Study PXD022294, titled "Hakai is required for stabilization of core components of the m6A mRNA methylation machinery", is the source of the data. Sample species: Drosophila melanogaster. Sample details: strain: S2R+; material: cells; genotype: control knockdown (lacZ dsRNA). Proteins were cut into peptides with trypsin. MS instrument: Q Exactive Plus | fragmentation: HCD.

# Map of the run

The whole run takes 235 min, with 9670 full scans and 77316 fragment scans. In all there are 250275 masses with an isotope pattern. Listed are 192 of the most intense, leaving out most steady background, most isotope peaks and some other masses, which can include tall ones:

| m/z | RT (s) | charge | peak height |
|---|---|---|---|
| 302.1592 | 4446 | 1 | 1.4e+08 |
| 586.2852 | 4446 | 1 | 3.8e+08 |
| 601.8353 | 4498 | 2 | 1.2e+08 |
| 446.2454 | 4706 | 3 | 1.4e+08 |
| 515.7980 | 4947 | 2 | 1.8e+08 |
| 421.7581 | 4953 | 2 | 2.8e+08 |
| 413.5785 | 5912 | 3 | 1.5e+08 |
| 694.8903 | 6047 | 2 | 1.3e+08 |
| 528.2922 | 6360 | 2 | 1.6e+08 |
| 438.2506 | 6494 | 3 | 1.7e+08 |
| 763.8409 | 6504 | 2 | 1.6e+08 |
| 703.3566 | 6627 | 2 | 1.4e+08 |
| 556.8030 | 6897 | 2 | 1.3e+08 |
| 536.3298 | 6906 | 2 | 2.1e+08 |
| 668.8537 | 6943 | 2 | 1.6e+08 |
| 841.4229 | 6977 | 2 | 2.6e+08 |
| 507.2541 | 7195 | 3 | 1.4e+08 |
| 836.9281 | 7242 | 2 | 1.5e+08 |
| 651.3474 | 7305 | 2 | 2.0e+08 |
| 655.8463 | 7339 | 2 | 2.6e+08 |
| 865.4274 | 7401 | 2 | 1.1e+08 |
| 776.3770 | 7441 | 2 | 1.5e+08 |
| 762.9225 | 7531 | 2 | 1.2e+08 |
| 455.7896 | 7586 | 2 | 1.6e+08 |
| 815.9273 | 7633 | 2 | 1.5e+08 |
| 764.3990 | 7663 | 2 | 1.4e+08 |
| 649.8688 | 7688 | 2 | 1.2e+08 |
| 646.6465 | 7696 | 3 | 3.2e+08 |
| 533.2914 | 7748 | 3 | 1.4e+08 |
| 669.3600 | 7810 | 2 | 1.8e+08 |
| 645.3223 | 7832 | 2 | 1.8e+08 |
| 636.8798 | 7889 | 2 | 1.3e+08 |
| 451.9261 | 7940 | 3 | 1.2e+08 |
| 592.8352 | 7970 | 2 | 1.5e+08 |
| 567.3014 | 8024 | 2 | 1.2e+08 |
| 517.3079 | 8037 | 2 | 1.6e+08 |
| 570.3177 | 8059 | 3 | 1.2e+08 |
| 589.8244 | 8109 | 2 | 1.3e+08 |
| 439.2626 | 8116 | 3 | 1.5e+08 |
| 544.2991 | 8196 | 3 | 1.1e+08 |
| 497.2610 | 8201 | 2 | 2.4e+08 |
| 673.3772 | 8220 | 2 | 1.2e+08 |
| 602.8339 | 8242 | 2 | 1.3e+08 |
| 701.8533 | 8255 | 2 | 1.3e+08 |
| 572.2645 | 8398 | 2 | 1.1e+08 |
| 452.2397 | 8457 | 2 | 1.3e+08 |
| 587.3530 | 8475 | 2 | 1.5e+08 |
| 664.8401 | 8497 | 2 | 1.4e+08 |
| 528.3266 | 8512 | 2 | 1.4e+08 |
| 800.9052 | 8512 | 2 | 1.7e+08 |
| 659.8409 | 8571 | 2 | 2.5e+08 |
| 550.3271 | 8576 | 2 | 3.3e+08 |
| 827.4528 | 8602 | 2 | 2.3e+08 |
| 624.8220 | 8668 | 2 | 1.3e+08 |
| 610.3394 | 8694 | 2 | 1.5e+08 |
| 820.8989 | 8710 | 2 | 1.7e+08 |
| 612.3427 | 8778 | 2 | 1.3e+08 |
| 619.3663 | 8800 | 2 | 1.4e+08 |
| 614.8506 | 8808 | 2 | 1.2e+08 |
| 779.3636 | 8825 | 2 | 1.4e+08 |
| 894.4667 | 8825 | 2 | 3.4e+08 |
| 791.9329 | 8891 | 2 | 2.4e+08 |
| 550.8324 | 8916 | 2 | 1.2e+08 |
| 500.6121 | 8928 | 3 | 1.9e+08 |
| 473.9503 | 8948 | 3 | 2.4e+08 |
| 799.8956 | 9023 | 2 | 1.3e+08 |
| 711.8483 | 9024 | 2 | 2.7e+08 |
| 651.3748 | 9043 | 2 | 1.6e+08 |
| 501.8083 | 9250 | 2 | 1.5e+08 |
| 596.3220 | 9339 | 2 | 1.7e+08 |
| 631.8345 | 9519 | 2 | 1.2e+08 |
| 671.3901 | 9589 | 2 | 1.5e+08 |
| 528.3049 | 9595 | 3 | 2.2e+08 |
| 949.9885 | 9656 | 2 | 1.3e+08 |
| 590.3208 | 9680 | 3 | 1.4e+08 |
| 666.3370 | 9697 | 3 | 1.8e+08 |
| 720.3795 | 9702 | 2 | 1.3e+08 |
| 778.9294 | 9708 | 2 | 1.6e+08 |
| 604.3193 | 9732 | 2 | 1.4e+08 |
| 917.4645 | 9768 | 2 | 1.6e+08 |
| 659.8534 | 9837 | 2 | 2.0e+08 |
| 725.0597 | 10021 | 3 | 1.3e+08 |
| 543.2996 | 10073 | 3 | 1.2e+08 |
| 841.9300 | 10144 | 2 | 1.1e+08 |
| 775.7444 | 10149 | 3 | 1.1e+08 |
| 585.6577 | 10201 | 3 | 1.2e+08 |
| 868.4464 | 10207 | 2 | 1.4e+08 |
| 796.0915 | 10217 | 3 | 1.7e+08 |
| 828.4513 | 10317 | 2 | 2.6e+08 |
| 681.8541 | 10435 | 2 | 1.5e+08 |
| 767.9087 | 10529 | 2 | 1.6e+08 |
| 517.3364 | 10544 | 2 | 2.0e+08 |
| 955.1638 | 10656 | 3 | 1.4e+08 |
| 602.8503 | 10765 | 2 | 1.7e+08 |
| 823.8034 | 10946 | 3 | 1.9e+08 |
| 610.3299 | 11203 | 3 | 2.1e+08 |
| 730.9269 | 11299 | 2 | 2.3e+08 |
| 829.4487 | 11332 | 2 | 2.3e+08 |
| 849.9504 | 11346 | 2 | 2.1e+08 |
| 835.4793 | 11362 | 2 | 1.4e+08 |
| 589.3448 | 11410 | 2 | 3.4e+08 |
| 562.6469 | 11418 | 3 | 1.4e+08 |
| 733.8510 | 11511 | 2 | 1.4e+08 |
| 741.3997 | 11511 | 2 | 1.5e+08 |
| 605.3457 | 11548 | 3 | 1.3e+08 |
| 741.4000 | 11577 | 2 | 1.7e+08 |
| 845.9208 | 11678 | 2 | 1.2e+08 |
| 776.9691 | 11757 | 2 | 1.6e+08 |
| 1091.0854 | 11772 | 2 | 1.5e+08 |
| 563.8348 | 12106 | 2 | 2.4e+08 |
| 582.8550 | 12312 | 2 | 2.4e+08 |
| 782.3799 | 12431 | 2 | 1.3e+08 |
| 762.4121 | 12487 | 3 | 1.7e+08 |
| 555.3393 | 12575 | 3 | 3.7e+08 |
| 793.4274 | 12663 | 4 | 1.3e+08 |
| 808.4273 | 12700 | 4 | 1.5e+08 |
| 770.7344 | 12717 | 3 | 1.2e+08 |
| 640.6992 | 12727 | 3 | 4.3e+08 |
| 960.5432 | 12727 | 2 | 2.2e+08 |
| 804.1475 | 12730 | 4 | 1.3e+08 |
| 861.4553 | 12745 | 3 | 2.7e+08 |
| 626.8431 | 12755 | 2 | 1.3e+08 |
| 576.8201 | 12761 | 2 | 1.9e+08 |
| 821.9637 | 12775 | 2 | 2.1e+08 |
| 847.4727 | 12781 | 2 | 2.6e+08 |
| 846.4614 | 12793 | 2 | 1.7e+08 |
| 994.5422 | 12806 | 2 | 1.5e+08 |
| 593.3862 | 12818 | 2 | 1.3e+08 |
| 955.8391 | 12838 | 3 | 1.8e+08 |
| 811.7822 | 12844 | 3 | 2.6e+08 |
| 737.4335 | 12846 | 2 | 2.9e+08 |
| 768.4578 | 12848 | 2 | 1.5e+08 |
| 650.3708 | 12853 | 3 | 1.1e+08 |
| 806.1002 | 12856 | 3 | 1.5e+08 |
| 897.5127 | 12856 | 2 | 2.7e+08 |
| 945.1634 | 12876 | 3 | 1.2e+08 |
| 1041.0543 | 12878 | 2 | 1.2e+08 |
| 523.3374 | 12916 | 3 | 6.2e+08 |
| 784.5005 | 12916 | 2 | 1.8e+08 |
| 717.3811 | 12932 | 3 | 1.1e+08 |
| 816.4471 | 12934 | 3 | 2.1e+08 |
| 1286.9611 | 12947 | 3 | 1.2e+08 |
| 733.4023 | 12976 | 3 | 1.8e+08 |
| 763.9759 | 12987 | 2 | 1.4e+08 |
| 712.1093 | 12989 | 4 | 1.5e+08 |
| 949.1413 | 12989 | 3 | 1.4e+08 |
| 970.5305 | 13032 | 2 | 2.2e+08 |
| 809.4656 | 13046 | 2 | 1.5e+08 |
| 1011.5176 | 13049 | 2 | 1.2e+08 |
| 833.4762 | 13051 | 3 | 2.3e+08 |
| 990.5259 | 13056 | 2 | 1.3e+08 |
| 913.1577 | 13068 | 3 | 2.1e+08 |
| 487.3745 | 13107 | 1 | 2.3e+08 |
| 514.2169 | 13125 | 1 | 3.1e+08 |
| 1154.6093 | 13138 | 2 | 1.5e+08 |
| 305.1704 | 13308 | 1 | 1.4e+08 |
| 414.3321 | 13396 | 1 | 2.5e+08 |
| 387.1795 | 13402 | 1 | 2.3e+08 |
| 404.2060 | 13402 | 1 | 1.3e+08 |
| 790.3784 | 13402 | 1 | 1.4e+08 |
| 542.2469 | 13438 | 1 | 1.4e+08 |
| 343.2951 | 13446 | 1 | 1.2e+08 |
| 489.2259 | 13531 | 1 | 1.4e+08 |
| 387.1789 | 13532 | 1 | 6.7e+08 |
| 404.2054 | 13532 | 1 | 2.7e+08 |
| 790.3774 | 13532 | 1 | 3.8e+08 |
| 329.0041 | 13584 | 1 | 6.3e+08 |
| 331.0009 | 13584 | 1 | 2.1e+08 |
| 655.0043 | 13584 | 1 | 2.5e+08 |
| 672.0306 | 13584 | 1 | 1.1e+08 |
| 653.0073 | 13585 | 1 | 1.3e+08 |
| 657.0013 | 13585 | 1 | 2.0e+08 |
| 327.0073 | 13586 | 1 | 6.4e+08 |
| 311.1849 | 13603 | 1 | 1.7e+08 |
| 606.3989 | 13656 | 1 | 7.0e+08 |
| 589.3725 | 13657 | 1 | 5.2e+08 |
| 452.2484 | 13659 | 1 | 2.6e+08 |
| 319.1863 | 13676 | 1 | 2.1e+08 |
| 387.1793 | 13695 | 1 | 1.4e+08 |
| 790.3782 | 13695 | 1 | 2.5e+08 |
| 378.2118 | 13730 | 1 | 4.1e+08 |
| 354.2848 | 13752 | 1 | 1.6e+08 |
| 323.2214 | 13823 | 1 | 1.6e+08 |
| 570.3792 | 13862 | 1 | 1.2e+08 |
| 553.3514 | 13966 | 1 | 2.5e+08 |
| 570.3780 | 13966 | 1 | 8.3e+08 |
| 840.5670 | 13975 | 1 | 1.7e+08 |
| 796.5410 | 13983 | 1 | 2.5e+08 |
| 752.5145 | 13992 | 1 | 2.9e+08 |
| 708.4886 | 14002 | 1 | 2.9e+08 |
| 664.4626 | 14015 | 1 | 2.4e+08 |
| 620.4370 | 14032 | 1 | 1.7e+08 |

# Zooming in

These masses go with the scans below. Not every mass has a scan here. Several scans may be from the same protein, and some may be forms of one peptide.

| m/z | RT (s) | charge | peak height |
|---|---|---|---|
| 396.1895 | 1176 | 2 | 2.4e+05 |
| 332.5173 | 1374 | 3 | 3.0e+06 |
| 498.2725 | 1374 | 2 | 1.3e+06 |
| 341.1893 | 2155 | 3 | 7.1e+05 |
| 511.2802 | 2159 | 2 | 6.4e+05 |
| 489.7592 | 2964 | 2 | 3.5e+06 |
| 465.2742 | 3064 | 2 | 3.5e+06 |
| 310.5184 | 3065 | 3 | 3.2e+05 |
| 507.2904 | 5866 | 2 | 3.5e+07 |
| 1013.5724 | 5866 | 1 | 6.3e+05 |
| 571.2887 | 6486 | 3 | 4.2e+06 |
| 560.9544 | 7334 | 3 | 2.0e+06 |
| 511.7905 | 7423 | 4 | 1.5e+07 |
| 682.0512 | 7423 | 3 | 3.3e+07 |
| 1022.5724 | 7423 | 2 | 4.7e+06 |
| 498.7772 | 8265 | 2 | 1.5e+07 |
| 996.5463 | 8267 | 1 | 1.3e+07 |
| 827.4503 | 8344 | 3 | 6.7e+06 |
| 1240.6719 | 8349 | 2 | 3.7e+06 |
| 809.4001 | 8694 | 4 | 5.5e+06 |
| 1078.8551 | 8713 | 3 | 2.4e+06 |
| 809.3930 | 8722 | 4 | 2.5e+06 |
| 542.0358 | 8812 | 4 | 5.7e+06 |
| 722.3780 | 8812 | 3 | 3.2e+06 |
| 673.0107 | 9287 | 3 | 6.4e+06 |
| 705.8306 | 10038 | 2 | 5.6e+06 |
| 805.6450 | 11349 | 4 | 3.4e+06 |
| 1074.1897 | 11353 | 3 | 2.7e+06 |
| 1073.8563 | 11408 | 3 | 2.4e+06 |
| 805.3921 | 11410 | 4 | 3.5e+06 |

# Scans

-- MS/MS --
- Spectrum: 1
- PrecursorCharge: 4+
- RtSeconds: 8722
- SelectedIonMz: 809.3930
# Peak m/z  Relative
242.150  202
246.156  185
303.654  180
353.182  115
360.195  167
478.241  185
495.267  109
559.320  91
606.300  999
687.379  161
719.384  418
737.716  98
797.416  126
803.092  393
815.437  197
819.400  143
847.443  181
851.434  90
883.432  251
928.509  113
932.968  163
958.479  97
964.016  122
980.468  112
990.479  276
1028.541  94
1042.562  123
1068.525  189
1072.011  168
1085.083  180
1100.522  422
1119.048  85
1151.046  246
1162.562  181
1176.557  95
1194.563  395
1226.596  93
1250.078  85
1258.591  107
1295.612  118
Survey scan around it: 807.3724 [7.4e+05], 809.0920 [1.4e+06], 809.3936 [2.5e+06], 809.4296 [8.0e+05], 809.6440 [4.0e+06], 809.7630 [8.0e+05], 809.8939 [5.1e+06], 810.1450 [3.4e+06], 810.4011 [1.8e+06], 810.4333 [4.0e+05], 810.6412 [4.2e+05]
Matched peaks:
819.400,y14++
883.432,y15++ +Q
932.968,y16++ +V
990.479,y17++ +D
1072.011,y18++ +Y
1100.522,y19++ +G
1151.046,y20++ +T
1194.563,y21++ +S
1258.591,y22++ +Q
478.241,b5
606.300,b6 +Q
303.654,b6++
719.384,b7 +I
360.195,b7++
847.443,b8 +Q
851.434,y15-CH4SO++
958.479,y17-CH4SO++
1068.525,y19-CH4SO++
1119.048,y20-CH4SO++
1162.562,y21-CH4SO++
1226.596,y22-CH4SO++
1250.078,y22-NH3++
242.150,internal QI
Best hit: HAPTAQIQSTGYDVQTLIAEM[Oxidation]RDGM[Oxidation]NQVK, probability 90%
Source protein: Ergic53, isoform A (ergic53, Q9V3A8)

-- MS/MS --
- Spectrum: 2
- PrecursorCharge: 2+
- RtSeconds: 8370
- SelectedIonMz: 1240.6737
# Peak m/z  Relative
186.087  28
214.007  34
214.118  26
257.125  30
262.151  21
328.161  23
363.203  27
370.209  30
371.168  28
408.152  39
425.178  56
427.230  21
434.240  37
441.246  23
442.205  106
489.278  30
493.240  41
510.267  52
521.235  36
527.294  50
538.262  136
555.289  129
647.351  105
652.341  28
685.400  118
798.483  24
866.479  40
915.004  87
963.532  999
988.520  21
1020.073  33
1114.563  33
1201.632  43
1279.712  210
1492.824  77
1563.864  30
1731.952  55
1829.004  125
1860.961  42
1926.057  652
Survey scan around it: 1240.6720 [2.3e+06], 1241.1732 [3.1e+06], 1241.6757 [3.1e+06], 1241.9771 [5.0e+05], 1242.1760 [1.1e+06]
Matched peaks:
262.151,y2 +SR
489.278,y5 +GAV
685.400,y7 +PV
798.483,y8 +L
1279.712,y12
1492.824,y15 +GGV
1563.864,y16 +A
1731.952,y18 +PA
866.479,y18++
1829.004,y19 +P
915.004,y19++
1926.057,y20 +P
963.532,y20++
1020.073,y21++ +L
186.087,b2 +NA
371.168,b4 +GQ
442.205,b5 +A
555.289,b6 +L
652.341,b7 +P
988.520,b11
1201.632,b14 +GGV
425.178,b5-NH3
538.262,b6-NH3
527.294,a6
214.118,internal GGV
257.125,internal QQ
328.161,internal AGQA
363.203,internal PPPA
370.209,internal QQL
434.240,internal PPPAA
Best hit: NAGQALPPPAAGGVPQQQLPVGAVSR, probability 99%
Source protein: Ergic53, isoform A (ergic53, Q9V3A8)

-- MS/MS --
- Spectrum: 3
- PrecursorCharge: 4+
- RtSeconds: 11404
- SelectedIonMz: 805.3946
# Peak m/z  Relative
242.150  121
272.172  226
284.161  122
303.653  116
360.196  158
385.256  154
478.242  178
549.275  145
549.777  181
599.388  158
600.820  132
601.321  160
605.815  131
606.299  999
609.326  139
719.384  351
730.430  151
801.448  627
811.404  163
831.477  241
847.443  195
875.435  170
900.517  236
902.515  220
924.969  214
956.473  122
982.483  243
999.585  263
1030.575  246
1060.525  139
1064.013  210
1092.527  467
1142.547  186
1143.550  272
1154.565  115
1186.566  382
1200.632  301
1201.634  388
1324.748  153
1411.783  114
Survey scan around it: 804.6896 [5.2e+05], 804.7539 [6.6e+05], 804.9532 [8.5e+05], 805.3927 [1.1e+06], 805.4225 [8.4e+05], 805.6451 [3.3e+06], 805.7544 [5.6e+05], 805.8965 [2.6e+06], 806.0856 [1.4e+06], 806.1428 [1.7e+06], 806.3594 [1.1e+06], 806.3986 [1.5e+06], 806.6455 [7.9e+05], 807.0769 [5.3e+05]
Matched peaks:
811.404,y14++
875.435,y15++ +Q
924.969,y16++ +V
982.483,y17++ +D
1064.013,y18++ +Y
1186.566,y21++ +STG
478.242,b5
606.299,b6 +Q
303.653,b6++
719.384,b7 +I
360.196,b7++
847.443,b8 +Q
1154.565,y21-CH4SO++
242.150,internal QI
Best hit: HAPTAQIQSTGYDVQTLIAEM[Oxidation]RDGMNQVK, probability 45%; else HAPTAQIQSTGYDVQTLIAEMRDGM[Oxidation]NQVK, probability 40%
Source protein: Ergic53, isoform A (ergic53, Q9V3A8)

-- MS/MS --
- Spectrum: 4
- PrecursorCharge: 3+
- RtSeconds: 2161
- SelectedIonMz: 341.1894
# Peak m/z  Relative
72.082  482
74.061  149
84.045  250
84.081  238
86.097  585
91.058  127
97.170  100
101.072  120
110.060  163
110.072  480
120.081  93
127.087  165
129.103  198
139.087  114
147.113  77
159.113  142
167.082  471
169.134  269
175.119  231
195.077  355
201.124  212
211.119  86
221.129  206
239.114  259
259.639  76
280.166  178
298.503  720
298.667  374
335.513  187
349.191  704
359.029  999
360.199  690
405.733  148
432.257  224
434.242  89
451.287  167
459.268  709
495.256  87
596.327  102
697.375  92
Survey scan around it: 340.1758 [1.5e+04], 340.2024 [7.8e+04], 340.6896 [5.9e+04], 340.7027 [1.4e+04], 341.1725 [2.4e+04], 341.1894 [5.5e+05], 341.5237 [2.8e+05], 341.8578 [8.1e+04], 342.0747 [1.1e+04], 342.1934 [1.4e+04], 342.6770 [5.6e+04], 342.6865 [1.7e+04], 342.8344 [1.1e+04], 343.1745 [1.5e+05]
Matched peaks:
175.119,y1 +R
360.199,y3 +GQ
459.268,y4 +V
596.327,y5 +H
298.667,y5++
697.375,y6 +T
349.191,y6++
405.733,y7++ +I
434.242,y8++ +G
195.077,b2-NH3
127.087,a1
335.513,parent-NH3+++
211.119,internal TH-CO
239.114,internal TH
72.082,immonium V
74.061,immonium T
84.045,immonium Q-NH3
86.097,immonium L/I
101.072,immonium Q
110.072,immonium H
Best hit: [Delta:H(2)C(2)]-QGITHVGQR, probability 80%; else something unlisted, probability 20%
Source protein: Ergic53, isoform A (ergic53, Q9V3A8), if the peptide is right

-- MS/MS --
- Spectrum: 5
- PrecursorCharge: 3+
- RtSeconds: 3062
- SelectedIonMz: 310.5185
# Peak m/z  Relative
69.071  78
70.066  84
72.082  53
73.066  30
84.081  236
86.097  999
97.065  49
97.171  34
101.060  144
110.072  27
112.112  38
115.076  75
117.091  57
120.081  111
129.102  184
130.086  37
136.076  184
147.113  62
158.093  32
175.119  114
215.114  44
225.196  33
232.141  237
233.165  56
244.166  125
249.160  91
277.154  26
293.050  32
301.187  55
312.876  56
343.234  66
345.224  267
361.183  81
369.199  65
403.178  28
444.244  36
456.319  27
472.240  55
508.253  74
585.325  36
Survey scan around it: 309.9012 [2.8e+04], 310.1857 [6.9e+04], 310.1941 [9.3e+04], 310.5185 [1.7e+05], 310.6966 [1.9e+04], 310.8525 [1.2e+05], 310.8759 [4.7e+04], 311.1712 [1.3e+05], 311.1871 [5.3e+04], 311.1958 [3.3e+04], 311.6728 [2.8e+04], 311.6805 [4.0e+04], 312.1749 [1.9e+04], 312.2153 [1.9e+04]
Matched peaks:
175.119,y1 +R
232.141,y2 +G
345.224,y3 +I
472.240,b4
585.325,b5 +I
158.093,y1-NH3
215.114,y2-NH3
444.244,a4
72.082,immonium V
84.081,immonium K-NH3
86.097,immonium L/I
Best hit: KVDEIIGR, probability 99%
Source protein: Ergic53, isoform A (ergic53, Q9V3A8)

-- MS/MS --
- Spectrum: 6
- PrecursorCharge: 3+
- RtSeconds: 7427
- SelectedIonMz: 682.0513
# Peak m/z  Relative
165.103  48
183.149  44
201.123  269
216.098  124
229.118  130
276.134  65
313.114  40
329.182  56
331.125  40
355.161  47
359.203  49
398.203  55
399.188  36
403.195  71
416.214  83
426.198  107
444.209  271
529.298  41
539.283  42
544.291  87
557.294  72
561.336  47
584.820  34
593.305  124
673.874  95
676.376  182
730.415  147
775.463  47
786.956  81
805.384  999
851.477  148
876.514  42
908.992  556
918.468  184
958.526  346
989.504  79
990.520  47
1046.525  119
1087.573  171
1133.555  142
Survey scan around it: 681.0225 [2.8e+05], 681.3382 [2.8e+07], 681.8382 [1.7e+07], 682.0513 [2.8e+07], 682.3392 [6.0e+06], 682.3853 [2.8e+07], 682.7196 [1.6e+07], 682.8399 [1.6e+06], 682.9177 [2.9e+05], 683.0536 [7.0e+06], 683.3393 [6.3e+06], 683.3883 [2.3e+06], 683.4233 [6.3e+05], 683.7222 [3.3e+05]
Matched peaks:
561.336,y5
775.463,y7 +TL
876.514,y8 +T
673.874,y12++
730.415,y13++ +I
786.956,y14++ +I
851.477,y15++ +E
908.992,y16++ +D
958.526,y17++ +V
584.820,b10++
676.376,parent-NH3+++
Best hit: KVDEIIGRQETTLSLVSR, probability 99%
Source protein: Ergic53, isoform A (ergic53, Q9V3A8)
Probable second peptide in the scan: DLSGALPDAYSPR, charge 2, m/z 681.34; its peaks: b2 229.118, y3 359.203, b5 444.209, b6 557.294, y5 593.305, y7 805.384, y8 918.468, y9 989.504, y10 1046.525, y11 1133.555

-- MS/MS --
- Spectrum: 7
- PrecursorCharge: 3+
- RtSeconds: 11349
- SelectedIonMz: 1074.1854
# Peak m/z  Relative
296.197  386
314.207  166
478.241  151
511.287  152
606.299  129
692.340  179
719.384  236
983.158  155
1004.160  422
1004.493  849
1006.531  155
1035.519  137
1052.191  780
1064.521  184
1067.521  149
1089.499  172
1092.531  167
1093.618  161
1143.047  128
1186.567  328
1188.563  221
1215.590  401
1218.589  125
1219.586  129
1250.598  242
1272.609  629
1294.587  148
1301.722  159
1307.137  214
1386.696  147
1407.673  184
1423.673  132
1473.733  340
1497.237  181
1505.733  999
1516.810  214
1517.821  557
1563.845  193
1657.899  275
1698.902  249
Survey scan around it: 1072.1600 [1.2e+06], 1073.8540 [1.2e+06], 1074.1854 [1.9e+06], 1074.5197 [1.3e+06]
Matched peaks:
692.340,y6
1294.587,y11
1407.673,y12 +I
1143.047,y20++
1186.567,y21++ +S
1250.598,y22++ +Q
1307.137,y23++ +I
1505.733,y27++
1004.160,y27+++
478.241,b5
606.299,b6 +Q
719.384,b7 +I
1035.519,b10 +QST
1218.589,y22-CH4SO++
1473.733,y27-CH4SO++
1052.191,parent-CH4SO+++
1067.521,parent-H2O+++
511.287,internal PTAQI
1004.493,y27+++ 13C
Best hit: HAPTAQIQSTGYDVQTLIAEMRDGM[Oxidation]NQVK via the M+2 peak, probability 75%; else HAPTAQIQSTGYDVQTLIAEM[Oxidation]RDGMNQVK via the M+2 peak, probability 15%
Source protein: Ergic53, isoform A (ergic53, Q9V3A8)

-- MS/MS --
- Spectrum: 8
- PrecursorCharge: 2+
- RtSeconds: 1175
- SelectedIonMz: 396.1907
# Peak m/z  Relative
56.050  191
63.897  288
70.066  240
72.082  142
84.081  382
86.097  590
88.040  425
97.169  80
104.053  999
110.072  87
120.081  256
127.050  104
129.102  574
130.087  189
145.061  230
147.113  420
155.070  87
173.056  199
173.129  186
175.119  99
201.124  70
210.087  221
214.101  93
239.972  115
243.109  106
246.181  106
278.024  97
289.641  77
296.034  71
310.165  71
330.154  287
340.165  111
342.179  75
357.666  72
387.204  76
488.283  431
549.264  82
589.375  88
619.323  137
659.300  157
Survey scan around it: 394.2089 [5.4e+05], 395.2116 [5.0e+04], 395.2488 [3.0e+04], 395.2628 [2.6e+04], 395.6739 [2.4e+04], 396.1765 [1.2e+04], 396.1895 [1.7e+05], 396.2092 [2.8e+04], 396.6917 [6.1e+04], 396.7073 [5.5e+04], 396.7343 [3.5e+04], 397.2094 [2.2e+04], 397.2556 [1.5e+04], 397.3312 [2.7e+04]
Matched peaks:
147.113,y1 +K
246.181,y2 +V
488.283,y4 +NQ
619.323,y5 +M
310.165,y5++
173.056,b2 +DG
129.102,y1-H2O
130.087,y1-NH3
88.040,a1
145.061,a2
243.109,internal NQ
342.179,internal NQV
72.082,immonium V
84.081,immonium K-NH3
104.053,immonium M
Best hit: DGMNQVK, probability 98%
Source protein: Ergic53, isoform A (ergic53, Q9V3A8)

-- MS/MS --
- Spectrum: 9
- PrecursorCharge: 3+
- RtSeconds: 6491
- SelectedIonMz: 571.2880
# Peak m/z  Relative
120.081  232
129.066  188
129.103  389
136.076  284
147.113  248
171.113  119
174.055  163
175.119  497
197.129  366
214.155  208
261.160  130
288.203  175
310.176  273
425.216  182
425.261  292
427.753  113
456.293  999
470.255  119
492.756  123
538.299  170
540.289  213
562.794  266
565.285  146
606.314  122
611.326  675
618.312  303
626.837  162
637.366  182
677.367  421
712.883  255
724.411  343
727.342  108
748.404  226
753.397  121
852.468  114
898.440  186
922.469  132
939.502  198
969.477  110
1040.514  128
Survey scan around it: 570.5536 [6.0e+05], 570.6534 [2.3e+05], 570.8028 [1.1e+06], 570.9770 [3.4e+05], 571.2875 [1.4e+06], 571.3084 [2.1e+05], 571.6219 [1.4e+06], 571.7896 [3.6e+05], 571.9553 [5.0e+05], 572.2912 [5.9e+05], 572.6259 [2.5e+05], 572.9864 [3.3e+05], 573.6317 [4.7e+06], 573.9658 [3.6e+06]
Matched peaks:
175.119,y1 +R
288.203,y2 +L
425.261,y3 +H
540.289,y4 +D
611.326,y5 +A
724.411,y6 +I
852.468,y7 +Q
939.502,y8 +S
470.255,y8++
562.794,y10++ +GQ
922.469,y8-NH3
618.312,y11-NH3++
727.342,y12-NH3++
214.155,a2
565.285,parent-H2O+++
Best hit: QIW[Dioxidation]QGQSQIADHLR, probability 85%; else something unlisted, probability 15%
Source protein: Ergic53, isoform A (ergic53, Q9V3A8)

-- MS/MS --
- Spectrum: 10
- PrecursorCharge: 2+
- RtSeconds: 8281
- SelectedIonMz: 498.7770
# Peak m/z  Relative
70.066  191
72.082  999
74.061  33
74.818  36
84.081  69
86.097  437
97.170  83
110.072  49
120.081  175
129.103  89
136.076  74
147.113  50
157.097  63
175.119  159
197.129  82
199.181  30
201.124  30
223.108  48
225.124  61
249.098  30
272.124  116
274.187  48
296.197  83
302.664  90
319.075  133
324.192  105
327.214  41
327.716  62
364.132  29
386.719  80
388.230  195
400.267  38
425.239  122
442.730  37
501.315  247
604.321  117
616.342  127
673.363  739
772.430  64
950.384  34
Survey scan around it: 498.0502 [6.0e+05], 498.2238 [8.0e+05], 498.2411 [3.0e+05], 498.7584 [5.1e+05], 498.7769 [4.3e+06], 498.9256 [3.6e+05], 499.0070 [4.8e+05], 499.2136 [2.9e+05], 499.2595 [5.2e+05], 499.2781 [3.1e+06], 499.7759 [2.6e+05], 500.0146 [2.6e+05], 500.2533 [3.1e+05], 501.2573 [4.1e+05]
Matched peaks:
175.119,y1 +R
274.187,y2 +V
388.230,y3 +N
501.315,y4 +I
616.342,y5 +D
673.363,y6 +G
772.430,y7 +V
386.719,y7++
225.124,b2 +[Gln->pyro-Glu]-QL
324.192,b3 +V
197.129,a2
296.197,a3
129.103,internal VG-CO
157.097,internal VG
272.124,internal VGD
72.082,immonium V
86.097,immonium L/I
Best hit: [Gln->pyro-Glu]-QLVGDINVR, probability 99%
Source protein: Ergic53, isoform A (ergic53, Q9V3A8)

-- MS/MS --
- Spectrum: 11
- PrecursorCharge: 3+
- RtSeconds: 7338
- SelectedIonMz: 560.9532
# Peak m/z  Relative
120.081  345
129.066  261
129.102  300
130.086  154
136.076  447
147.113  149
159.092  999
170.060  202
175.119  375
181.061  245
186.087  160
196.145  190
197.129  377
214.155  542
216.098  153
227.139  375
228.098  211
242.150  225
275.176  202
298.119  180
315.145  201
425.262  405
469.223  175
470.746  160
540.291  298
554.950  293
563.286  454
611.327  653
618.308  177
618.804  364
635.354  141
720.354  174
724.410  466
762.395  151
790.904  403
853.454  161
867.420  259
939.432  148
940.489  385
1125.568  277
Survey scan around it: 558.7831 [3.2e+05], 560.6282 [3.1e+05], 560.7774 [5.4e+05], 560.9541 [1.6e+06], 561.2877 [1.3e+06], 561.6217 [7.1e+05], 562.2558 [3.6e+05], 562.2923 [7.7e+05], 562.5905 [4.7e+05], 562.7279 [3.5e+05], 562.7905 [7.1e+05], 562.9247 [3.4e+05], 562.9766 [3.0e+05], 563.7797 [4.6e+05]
Relative to scan 9, the neutral mass is about 31.00 Da lighter. Recurring here: that scan's y1, y3, y4, y5 and y6.
Matched peaks:
175.119,y1 +R
425.262,y3 +HL
540.291,y4 +D
611.327,y5 +A
724.410,y6 +I
853.454,y7 +Q[Deamidated]
940.489,y8 +S
470.746,y8++
1125.568,y10 +GQ
563.286,y10++
720.354,y12++ +WQ
242.150,b2 +QI
618.308,y11-H2O++
618.804,y11-NH3++
939.432,b8-H2O
214.155,a2
554.950,parent-H2O+++
186.087,internal QG
216.098,internal QS
315.145,internal WQ
159.092,immonium W
Best hit: QIWQGQSQ[Deamidated]IADHLR, probability 99%
Source protein: Ergic53, isoform A (ergic53, Q9V3A8)

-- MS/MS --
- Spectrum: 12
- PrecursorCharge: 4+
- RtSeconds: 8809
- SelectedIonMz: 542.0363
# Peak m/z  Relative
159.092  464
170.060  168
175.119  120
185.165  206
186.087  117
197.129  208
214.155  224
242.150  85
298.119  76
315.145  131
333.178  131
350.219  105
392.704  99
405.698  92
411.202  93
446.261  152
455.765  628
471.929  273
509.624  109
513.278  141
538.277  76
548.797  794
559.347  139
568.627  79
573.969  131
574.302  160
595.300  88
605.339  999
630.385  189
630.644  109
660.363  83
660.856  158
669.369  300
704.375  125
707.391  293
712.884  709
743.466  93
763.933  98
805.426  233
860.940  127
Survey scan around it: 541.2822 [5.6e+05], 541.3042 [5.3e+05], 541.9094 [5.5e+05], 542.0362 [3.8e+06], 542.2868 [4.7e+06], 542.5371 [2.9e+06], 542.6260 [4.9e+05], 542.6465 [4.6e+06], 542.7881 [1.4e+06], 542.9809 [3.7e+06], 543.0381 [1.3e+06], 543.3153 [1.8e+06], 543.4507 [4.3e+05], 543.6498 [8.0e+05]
Relative to scan 11, this peptide measures about 484.28 Da heavier. Shared peaks include that scan's b2 and y1. Shifted by that mass, divided by the ion's charge: that scan's y8++ to 712.884 (y12++ here), y10++ to 805.426 (y14++ here).
Matched peaks:
175.119,y1 +R
455.765,y7++
513.278,y8++ +D
548.797,y9++ +A
605.339,y10++ +I
669.369,y11++ +Q
712.884,y12++ +S
805.426,y14++ +GQ
242.150,b2 +QI
660.363,y11-H2O++
660.856,y11-NH3++
704.375,y12-NH3++
860.940,y15-NH3++
411.202,b3-NH3
538.277,b4-H2O
595.300,b5-H2O
214.155,a2
186.087,internal QG
315.145,internal WQ
159.092,immonium W
Best hit: QIWQGQSQIADHLRELSR, probability 99%
Source protein: Ergic53, isoform A (ergic53, Q9V3A8)

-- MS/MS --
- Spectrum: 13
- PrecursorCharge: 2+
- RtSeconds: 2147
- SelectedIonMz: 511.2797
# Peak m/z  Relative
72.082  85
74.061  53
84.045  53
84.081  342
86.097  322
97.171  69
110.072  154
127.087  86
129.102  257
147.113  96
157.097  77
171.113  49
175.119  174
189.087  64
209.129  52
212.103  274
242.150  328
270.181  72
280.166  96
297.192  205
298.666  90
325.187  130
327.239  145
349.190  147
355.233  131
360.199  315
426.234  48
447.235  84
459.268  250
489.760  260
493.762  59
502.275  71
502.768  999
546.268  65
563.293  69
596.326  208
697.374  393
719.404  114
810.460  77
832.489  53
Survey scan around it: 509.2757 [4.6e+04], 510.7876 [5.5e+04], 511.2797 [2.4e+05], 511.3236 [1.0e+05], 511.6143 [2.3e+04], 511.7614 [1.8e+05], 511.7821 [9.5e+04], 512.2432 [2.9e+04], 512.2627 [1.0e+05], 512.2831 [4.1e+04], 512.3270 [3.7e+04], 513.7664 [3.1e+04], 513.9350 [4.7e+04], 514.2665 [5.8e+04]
Matched peaks:
175.119,y1 +R
360.199,y3 +GQ
459.268,y4 +V
596.326,y5 +H
298.666,y5++
697.374,y6 +T
349.190,y6++
810.460,y7 +I
212.103,b2 +[Delta:H(2)C(2)]-QG
325.187,b3 +I
426.234,b4 +T
563.293,b5 +H
546.268,b5-NH3
127.087,a1
297.192,a3
502.275,parent-H2O++
502.768,parent-NH3++
129.102,internal VG-CO
157.097,internal VG
171.113,internal GI
72.082,immonium V
74.061,immonium T
84.045,immonium Q-NH3
86.097,immonium L/I
110.072,immonium H
Best hit: [Delta:H(2)C(2)]-QGITHVGQR, probability 90%
Source protein: Ergic53, isoform A (ergic53, Q9V3A8)

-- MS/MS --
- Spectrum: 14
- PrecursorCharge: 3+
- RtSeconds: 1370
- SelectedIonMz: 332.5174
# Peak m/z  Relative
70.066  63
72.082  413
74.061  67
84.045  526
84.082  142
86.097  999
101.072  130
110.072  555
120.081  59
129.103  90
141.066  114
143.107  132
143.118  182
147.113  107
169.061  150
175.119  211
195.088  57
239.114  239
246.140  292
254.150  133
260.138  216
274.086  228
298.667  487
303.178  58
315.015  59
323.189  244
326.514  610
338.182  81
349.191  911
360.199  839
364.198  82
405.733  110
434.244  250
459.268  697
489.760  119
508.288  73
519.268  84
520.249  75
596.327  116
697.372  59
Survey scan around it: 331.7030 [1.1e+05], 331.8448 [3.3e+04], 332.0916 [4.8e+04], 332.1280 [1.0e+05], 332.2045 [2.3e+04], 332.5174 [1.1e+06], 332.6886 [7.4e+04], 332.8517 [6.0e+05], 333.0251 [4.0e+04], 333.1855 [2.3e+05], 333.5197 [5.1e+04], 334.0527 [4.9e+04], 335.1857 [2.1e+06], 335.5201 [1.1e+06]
Relative to scan 13, the neutral mass is about 26.01 Da lighter. Shared peaks include that scan's y1, y3, y4, y5, y5++, y6 and y6++.
Matched peaks:
175.119,y1 +R
303.178,y2 +Q
360.199,y3 +G
459.268,y4 +V
596.327,y5 +H
298.667,y5++
697.372,y6 +T
349.191,y6++
405.733,y7++ +I
434.244,y8++ +G
169.061,b2-NH3
519.268,b5-H2O
520.249,b5-NH3
260.138,b5-H2O++
338.182,b7-H2O++
101.072,a1
326.514,parent-H2O+++
239.114,internal TH
72.082,immonium V
74.061,immonium T
84.045,immonium Q-NH3
86.097,immonium L/I
110.072,immonium H
Best hit: QGITHVGQR, probability 99%
Source protein: Ergic53, isoform A (ergic53, Q9V3A8)

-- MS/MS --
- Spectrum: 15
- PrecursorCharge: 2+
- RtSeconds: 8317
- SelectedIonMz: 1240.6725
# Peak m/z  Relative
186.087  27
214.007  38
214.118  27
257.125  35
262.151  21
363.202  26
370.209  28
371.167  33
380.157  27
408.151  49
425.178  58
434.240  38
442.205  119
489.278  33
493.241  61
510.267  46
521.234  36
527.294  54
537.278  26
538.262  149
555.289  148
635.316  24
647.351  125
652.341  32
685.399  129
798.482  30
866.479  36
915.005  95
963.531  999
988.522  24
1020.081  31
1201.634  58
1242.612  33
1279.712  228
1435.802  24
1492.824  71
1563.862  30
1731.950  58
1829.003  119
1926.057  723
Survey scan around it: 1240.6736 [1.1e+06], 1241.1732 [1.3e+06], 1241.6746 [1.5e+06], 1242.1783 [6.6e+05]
Same precursor as scan 2. Recurring here: that scan's y16, y18, y18++, y19, y19++, y20, y20++ and y21++.
Matched peaks:
262.151,y2 +SR
489.278,y5 +GAV
685.399,y7 +PV
798.482,y8 +L
1279.712,y12
1435.802,y14 +GV
1492.824,y15 +G
1563.862,y16 +A
1731.950,y18 +PA
866.479,y18++
1829.003,y19 +P
915.005,y19++
1926.057,y20 +P
963.531,y20++
1020.081,y21++ +L
186.087,b2 +NA
371.167,b4 +GQ
442.205,b5 +A
555.289,b6 +L
652.341,b7 +P
988.522,b11
1201.634,b14 +GGV
425.178,b5-NH3
537.278,b6-H2O
538.262,b6-NH3
635.316,b7-NH3
527.294,a6
214.118,internal GGV
257.125,internal QQ
363.202,internal PPPA
370.209,internal QQL
434.240,internal PPPAA
Best hit: NAGQALPPPAAGGVPQQQLPVGAVSR, probability 99%
Source protein: Ergic53, isoform A (ergic53, Q9V3A8)

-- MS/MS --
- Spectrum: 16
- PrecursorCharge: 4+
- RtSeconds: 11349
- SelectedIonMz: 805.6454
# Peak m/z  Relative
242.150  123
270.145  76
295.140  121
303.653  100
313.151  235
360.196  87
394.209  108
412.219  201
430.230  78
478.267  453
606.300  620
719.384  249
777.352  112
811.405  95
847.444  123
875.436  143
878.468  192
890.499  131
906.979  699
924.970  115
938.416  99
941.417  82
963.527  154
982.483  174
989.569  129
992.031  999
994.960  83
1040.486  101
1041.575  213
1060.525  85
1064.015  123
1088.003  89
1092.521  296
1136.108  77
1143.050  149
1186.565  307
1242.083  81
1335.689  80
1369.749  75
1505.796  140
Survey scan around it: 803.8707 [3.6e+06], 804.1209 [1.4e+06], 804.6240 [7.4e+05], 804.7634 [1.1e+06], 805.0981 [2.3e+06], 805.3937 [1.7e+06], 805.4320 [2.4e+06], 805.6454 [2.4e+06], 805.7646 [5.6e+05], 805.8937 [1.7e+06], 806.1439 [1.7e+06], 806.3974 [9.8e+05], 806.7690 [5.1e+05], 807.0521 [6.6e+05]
Matched peaks:
811.405,y14++
875.436,y15++ +Q
924.970,y16++ +V
982.483,y17++ +D
1064.015,y18++ +Y
1092.521,y19++ +G
1143.050,y20++ +T
1186.565,y21++ +S
606.300,b6
303.653,b6++
719.384,b7 +I
360.196,b7++
847.444,b8 +Q
1060.525,y19-CH4SO++
1242.083,y22-NH3++
295.140,b6-NH3++
270.145,internal APT
430.230,internal IQST
Best hit: HAPTAQIQSTGYDVQTLIAEM[Oxidation]RDGMNQVK via the M+1 peak, probability 50%; else HAPTAQIQSTGYDVQTLIAEMRDGM[Oxidation]NQVK via the M+1 peak, probability 40%
Source protein: Ergic53, isoform A (ergic53, Q9V3A8)

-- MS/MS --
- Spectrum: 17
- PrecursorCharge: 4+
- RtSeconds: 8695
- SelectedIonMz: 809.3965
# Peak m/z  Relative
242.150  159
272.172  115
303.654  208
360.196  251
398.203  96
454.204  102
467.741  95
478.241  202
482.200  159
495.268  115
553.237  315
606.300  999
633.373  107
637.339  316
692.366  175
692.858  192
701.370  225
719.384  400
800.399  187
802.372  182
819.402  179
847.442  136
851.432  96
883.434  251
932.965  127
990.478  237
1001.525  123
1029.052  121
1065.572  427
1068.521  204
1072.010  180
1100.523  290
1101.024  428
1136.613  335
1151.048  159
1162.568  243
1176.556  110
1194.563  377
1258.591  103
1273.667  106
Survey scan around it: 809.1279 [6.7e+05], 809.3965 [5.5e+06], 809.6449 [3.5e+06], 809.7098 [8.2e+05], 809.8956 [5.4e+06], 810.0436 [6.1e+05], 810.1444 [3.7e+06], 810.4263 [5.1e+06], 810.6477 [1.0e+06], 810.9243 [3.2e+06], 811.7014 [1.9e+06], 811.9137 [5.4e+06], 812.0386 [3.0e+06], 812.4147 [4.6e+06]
Same precursor as scan 1 and at about the same time. The peaks in common include that scan's y15++, y16++, y17++, y18++, y19++, y20++, y21++ and y22++.
Matched peaks:
819.402,y14++
883.434,y15++ +Q
932.965,y16++ +V
990.478,y17++ +D
1072.010,y18++ +Y
1100.523,y19++ +G
1151.048,y20++ +T
1194.563,y21++ +S
1258.591,y22++ +Q
478.241,b5
606.300,b6 +Q
303.654,b6++
719.384,b7 +I
360.196,b7++
847.442,b8 +Q
467.741,b9++ +S
851.432,y15-CH4SO++
1068.521,y19-CH4SO++
1162.568,y21-CH4SO++
701.370,b7-H2O
242.150,internal QI
398.203,internal PTAQ
1101.024,y19++ 13C
Best hit: HAPTAQIQSTGYDVQTLIAEM[Oxidation]RDGM[Oxidation]NQVK, probability 90%
Source protein: Ergic53, isoform A (ergic53, Q9V3A8)

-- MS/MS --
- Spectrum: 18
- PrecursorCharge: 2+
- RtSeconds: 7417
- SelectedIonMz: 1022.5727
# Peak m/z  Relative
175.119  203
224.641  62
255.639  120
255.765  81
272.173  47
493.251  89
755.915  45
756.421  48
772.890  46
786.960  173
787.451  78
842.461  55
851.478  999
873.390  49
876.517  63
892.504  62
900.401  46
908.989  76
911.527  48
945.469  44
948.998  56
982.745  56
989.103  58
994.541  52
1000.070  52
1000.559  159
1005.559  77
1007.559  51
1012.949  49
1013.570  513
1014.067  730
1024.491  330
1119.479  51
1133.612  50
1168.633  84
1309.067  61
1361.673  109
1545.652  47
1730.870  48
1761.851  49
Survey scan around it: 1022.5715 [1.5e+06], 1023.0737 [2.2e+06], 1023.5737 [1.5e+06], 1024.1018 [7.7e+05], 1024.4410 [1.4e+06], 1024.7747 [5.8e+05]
Same neutral mass as scan 6, in a different charge state and at about the same time. The peaks in common include scan 6's y8, y14++, y15++ and y16++.
Matched peaks:
175.119,y1 +R
876.517,y8
1005.559,y9 +E
1133.612,y10 +Q
786.960,y14++
851.478,y15++ +E
908.989,y16++ +D
911.527,b8
1168.633,b10 +QE
842.461,b15++
1013.570,parent-H2O++
1014.067,parent-NH3++
Best hit: KVDEIIGRQETTLSLVSR, probability 90%
Source protein: Ergic53, isoform A (ergic53, Q9V3A8)

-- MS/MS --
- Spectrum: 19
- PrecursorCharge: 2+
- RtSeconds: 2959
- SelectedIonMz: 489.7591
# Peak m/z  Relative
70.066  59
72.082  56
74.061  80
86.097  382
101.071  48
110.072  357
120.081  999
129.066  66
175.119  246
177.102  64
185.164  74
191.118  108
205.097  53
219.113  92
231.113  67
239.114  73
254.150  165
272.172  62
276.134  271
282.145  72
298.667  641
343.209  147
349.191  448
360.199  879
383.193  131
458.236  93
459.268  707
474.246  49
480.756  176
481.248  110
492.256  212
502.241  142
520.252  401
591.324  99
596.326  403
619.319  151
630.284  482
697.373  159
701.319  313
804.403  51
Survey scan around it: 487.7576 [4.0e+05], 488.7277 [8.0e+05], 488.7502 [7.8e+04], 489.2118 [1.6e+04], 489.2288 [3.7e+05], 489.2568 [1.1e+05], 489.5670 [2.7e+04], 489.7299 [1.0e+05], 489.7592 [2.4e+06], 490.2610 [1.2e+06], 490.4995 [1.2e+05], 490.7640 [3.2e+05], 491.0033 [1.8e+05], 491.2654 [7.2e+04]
Compared with scan 14, this peptide measures about 17.03 Da lighter. Recurring here: scan 14's y1, y3, y4, y5, y5++, y6 and y6++.
Matched peaks:
175.119,y1 +R
360.199,y3 +GQ
459.268,y4 +V
596.326,y5 +H
298.667,y5++
697.373,y6 +T
349.191,y6++
282.145,b3 +[Gln->pyro-Glu]-QGI
383.193,b4 +T
520.252,b5 +H
619.319,b6 +V
804.403,b8 +GQ
502.241,b5-H2O
254.150,a3
492.256,a5
591.324,a6
480.756,parent-H2O++
481.248,parent-NH3++
239.114,internal TH
72.082,immonium V
74.061,immonium T
86.097,immonium L/I
101.071,immonium Q
110.072,immonium H
Best hit: [Gln->pyro-Glu]-QGITHVGQR, probability 99%
Source protein: Ergic53, isoform A (ergic53, Q9V3A8)

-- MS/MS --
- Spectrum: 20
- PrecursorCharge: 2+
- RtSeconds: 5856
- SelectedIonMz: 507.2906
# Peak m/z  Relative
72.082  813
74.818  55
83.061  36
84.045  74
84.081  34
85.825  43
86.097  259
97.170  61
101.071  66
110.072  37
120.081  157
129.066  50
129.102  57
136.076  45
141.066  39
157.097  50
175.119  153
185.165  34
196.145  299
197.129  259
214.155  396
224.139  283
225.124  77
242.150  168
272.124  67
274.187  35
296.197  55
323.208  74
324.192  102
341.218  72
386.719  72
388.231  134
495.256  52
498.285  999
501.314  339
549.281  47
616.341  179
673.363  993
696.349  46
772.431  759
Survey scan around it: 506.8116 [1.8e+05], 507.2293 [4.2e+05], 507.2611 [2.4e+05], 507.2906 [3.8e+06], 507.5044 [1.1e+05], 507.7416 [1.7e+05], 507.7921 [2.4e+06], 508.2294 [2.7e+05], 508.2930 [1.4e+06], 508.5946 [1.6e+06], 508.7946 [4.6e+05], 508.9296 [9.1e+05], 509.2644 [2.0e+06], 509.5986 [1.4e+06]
Relative to scan 10, the neutral mass is about 17.03 Da heavier. The peaks in common include scan 10's y1, y2, y3, y4, y5, y6, y7 and y7++. Shifted by that mass: that scan's b2 to 242.150, b3 to 341.218.
Matched peaks:
175.119,y1 +R
274.187,y2 +V
388.231,y3 +N
501.314,y4 +I
616.341,y5 +D
673.363,y6 +G
772.431,y7 +V
386.719,y7++
242.150,b2 +QL
341.218,b3 +V
224.139,b2-H2O
225.124,b2-NH3
323.208,b3-H2O
324.192,b3-NH3
495.256,b5-H2O
101.071,a1
214.155,a2
498.285,parent-H2O++
129.102,internal VG-CO
157.097,internal VG
272.124,internal VGD
72.082,immonium V
84.045,immonium Q-NH3
86.097,immonium L/I
Best hit: QLVGDINVR, probability 99%
Source protein: Ergic53, isoform A (ergic53, Q9V3A8)

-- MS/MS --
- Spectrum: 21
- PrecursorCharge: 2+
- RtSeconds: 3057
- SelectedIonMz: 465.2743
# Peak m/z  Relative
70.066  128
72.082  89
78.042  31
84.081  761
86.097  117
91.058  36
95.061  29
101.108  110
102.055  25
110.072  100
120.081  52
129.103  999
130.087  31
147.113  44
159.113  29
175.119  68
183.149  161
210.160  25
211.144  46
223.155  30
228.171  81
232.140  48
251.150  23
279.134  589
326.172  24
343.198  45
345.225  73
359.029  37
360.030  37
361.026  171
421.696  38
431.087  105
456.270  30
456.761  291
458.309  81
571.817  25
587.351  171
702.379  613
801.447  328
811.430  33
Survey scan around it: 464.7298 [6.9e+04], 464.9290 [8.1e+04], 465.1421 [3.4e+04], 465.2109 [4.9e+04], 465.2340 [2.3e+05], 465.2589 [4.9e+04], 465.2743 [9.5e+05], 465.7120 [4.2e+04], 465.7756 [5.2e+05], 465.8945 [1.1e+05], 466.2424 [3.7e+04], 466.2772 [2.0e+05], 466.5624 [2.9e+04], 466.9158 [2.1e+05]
The same neutral mass as scan 5, in a different charge state and at about the same time. The peaks in common include that scan's y1, y2 and y3.
Matched peaks:
175.119,y1 +R
232.140,y2 +G
345.225,y3 +I
458.309,y4 +I
587.351,y5 +E
702.379,y6 +D
801.447,y7 +V
228.171,b2 +KV
343.198,b3 +D
210.160,b2-H2O
211.144,b2-NH3
326.172,b3-NH3
101.108,a1
456.270,parent-H2O++
456.761,parent-NH3++
72.082,immonium V
84.081,immonium K-NH3
86.097,immonium L/I
102.055,immonium E
Best hit: KVDEIIGR, probability 99%
Source protein: Ergic53, isoform A (ergic53, Q9V3A8)

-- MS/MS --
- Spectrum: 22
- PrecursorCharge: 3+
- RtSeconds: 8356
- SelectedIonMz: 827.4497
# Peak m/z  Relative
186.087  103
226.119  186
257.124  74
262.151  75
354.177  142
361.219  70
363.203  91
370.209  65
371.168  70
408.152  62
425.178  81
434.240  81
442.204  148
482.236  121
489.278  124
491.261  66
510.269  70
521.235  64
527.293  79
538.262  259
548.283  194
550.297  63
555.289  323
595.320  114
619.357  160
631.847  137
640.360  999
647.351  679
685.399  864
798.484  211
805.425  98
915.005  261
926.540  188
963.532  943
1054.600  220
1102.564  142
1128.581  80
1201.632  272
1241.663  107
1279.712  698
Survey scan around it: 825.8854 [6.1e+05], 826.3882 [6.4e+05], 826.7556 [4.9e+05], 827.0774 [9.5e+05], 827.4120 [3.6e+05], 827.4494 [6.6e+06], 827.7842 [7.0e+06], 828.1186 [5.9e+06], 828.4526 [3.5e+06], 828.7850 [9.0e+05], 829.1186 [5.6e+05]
Same neutral mass as scan 15, in a different charge state. Recurring here: that scan's b14, y2, y5, y7, y8, y12, y19++ and y20++.
Matched peaks:
262.151,y2 +SR
361.219,y3 +V
489.278,y5 +GA
685.399,y7 +PV
798.484,y8 +L
926.540,y9 +Q
1054.600,y10 +Q
1279.712,y12 +PQ
640.360,y12++
915.005,y19++
963.532,y20++ +P
186.087,b2 +NA
371.168,b4 +GQ
442.204,b5 +A
555.289,b6 +L
1102.564,b13
1201.632,b14 +V
631.847,y12-NH3++
425.178,b5-NH3
538.262,b6-NH3
527.293,a6
226.119,internal PQ
257.124,internal QQ
354.177,internal PQQ
363.203,internal PPPA
370.209,internal QQL
434.240,internal PPPAA
482.236,internal PQQQ
491.261,internal PPPAAG
595.320,internal PQQQL
Best hit: NAGQALPPPAAGGVPQQQLPVGAVSR, probability 99%
Source protein: Ergic53, isoform A (ergic53, Q9V3A8)

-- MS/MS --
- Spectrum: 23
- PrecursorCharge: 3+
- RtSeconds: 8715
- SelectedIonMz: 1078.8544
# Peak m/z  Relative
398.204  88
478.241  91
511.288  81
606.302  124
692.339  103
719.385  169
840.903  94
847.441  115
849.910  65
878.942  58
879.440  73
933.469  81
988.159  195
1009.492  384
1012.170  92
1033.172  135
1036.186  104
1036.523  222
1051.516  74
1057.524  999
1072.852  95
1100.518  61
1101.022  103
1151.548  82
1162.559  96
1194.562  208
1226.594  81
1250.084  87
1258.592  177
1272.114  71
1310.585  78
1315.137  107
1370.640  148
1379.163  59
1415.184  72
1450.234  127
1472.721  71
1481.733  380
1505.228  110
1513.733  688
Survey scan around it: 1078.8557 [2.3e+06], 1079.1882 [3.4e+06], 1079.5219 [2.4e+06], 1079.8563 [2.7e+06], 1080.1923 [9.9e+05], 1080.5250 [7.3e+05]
Same neutral mass as scan 1, in a different charge state and at about the same time. Recurring here: that scan's b5, b6, b7, b8, y19++, y21++ and y22++.
Matched peaks:
692.339,y6
1310.585,y11
1100.518,y19++
1194.562,y21++ +ST
1258.592,y22++ +Q
1315.137,y23++ +I
1379.163,y24++ +Q
1513.733,y27++ +PTA
1009.492,y27+++
1033.172,y28+++ +A
478.241,b5
606.302,b6 +Q
719.385,b7 +I
847.441,b8 +Q
1370.640,b13
849.910,b16++ +VQT
1272.114,b23++
1162.559,y21-CH4SO++
1226.594,y22-CH4SO++
1250.084,y22-NH3++
1481.733,y27-CH4SO++
1505.228,y27-NH3++
840.903,b16-H2O++
1057.524,parent-CH4SO+++
1072.852,parent-H2O+++
398.204,internal PTAQ
511.288,internal PTAQI
1101.022,y19++ 13C
Best hit: HAPTAQIQSTGYDVQTLIAEM[Oxidation]RDGM[Oxidation]NQVK, probability 90%
Source protein: Ergic53, isoform A (ergic53, Q9V3A8)

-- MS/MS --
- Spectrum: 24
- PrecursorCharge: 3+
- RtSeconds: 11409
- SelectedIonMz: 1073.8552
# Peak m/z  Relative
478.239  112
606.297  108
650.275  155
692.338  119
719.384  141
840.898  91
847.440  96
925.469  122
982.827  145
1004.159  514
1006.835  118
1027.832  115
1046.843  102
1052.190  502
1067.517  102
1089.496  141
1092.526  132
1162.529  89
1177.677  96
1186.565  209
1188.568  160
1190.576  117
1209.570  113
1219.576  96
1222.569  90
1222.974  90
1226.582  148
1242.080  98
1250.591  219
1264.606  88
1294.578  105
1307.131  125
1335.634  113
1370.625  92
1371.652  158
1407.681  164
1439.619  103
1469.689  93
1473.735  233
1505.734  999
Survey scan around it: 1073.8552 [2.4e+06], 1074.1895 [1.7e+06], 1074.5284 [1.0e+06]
Matched peaks:
692.338,y6
1294.578,y11
1407.681,y12 +I
1186.565,y21++
1250.591,y22++ +Q
1307.131,y23++ +I
1505.734,y27++
1004.159,y27+++
1027.832,y28+++ +A
478.239,b5
606.297,b6 +Q
719.384,b7 +I
847.440,b8 +Q
1092.526,b11 +STG
1370.625,b13 +YD
1469.689,b14 +V
1242.080,y22-NH3++
1473.735,y27-CH4SO++
840.898,b16-H2O++
1052.190,parent-CH4SO+++
1067.517,parent-H2O+++
Best hit: HAPTAQIQSTGYDVQTLIAEMRDGM[Oxidation]NQVK via the M+1 peak, probability 75%; else HAPTAQIQSTGYDVQTLIAEM[Oxidation]RDGMNQVK via the M+1 peak, probability 10%
Source protein: Ergic53, isoform A (ergic53, Q9V3A8)

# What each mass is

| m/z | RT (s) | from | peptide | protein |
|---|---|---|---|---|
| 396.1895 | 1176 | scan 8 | DGMNQVK | ergic53 |
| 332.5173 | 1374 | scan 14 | QGITHVGQR | ergic53 |
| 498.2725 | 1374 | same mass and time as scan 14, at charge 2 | QGITHVGQR | ergic53 |
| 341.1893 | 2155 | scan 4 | [Delta:H(2)C(2)]-QGITHVGQR (uncertain) | ergic53, if the peptide is right |
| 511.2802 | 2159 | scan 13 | [Delta:H(2)C(2)]-QGITHVGQR | ergic53 |
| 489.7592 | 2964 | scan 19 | [Gln->pyro-Glu]-QGITHVGQR | ergic53 |
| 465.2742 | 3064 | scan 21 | KVDEIIGR | ergic53 |
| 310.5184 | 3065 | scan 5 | KVDEIIGR | ergic53 |
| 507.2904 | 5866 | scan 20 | QLVGDINVR | ergic53 |
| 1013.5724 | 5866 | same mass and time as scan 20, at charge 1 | QLVGDINVR | ergic53 |
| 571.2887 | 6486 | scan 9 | QIW[Dioxidation]QGQSQIADHLR | ergic53 |
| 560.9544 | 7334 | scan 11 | QIWQGQSQ[Deamidated]IADHLR | ergic53 |
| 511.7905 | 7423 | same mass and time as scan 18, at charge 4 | KVDEIIGRQETTLSLVSR | ergic53 |
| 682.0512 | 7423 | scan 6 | KVDEIIGRQETTLSLVSR | ergic53 |
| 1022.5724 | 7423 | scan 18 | KVDEIIGRQETTLSLVSR | ergic53 |
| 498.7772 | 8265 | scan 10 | [Gln->pyro-Glu]-QLVGDINVR | ergic53 |
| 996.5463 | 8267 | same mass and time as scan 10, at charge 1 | [Gln->pyro-Glu]-QLVGDINVR | ergic53 |
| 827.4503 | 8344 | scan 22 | NAGQALPPPAAGGVPQQQLPVGAVSR | ergic53 |
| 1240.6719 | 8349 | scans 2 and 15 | NAGQALPPPAAGGVPQQQLPVGAVSR | ergic53 |
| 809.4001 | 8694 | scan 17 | HAPTAQIQSTGYDVQTLIAEM[Oxidation]RDGM[Oxidation]NQVK | ergic53 |
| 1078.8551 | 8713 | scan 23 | HAPTAQIQSTGYDVQTLIAEM[Oxidation]RDGM[Oxidation]NQVK | ergic53 |
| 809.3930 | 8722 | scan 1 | HAPTAQIQSTGYDVQTLIAEM[Oxidation]RDGM[Oxidation]NQVK | ergic53 |
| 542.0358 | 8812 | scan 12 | QIWQGQSQIADHLRELSR | ergic53 |
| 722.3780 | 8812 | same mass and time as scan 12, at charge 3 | QIWQGQSQIADHLRELSR | ergic53 |
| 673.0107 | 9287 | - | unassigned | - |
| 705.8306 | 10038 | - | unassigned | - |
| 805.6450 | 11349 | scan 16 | HAPTAQIQSTGYDVQTLIAEM[Oxidation]RDGMNQVK via the M+1 peak (site uncertain) | ergic53 |
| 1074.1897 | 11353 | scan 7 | HAPTAQIQSTGYDVQTLIAEMRDGM[Oxidation]NQVK via the M+2 peak (site uncertain) | ergic53 |
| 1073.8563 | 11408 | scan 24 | HAPTAQIQSTGYDVQTLIAEMRDGM[Oxidation]NQVK via the M+1 peak (site uncertain) | ergic53 |
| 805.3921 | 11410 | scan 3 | HAPTAQIQSTGYDVQTLIAEM[Oxidation]RDGMNQVK (site uncertain) | ergic53 |

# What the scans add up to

- Scans 1, 2, 3, 5, 6, 7, 8, 9, 10, 11, 12, 13, 14, 15, 16, 17, 18, 19, 20, 21, 22, 23 and 24: 9 peptides of Ergic53, isoform A (ergic53, Q9V3A8). These scans cover residues 321-382, 404-412 and 422-459 of its 512 residues. Scan 4 may belong here too.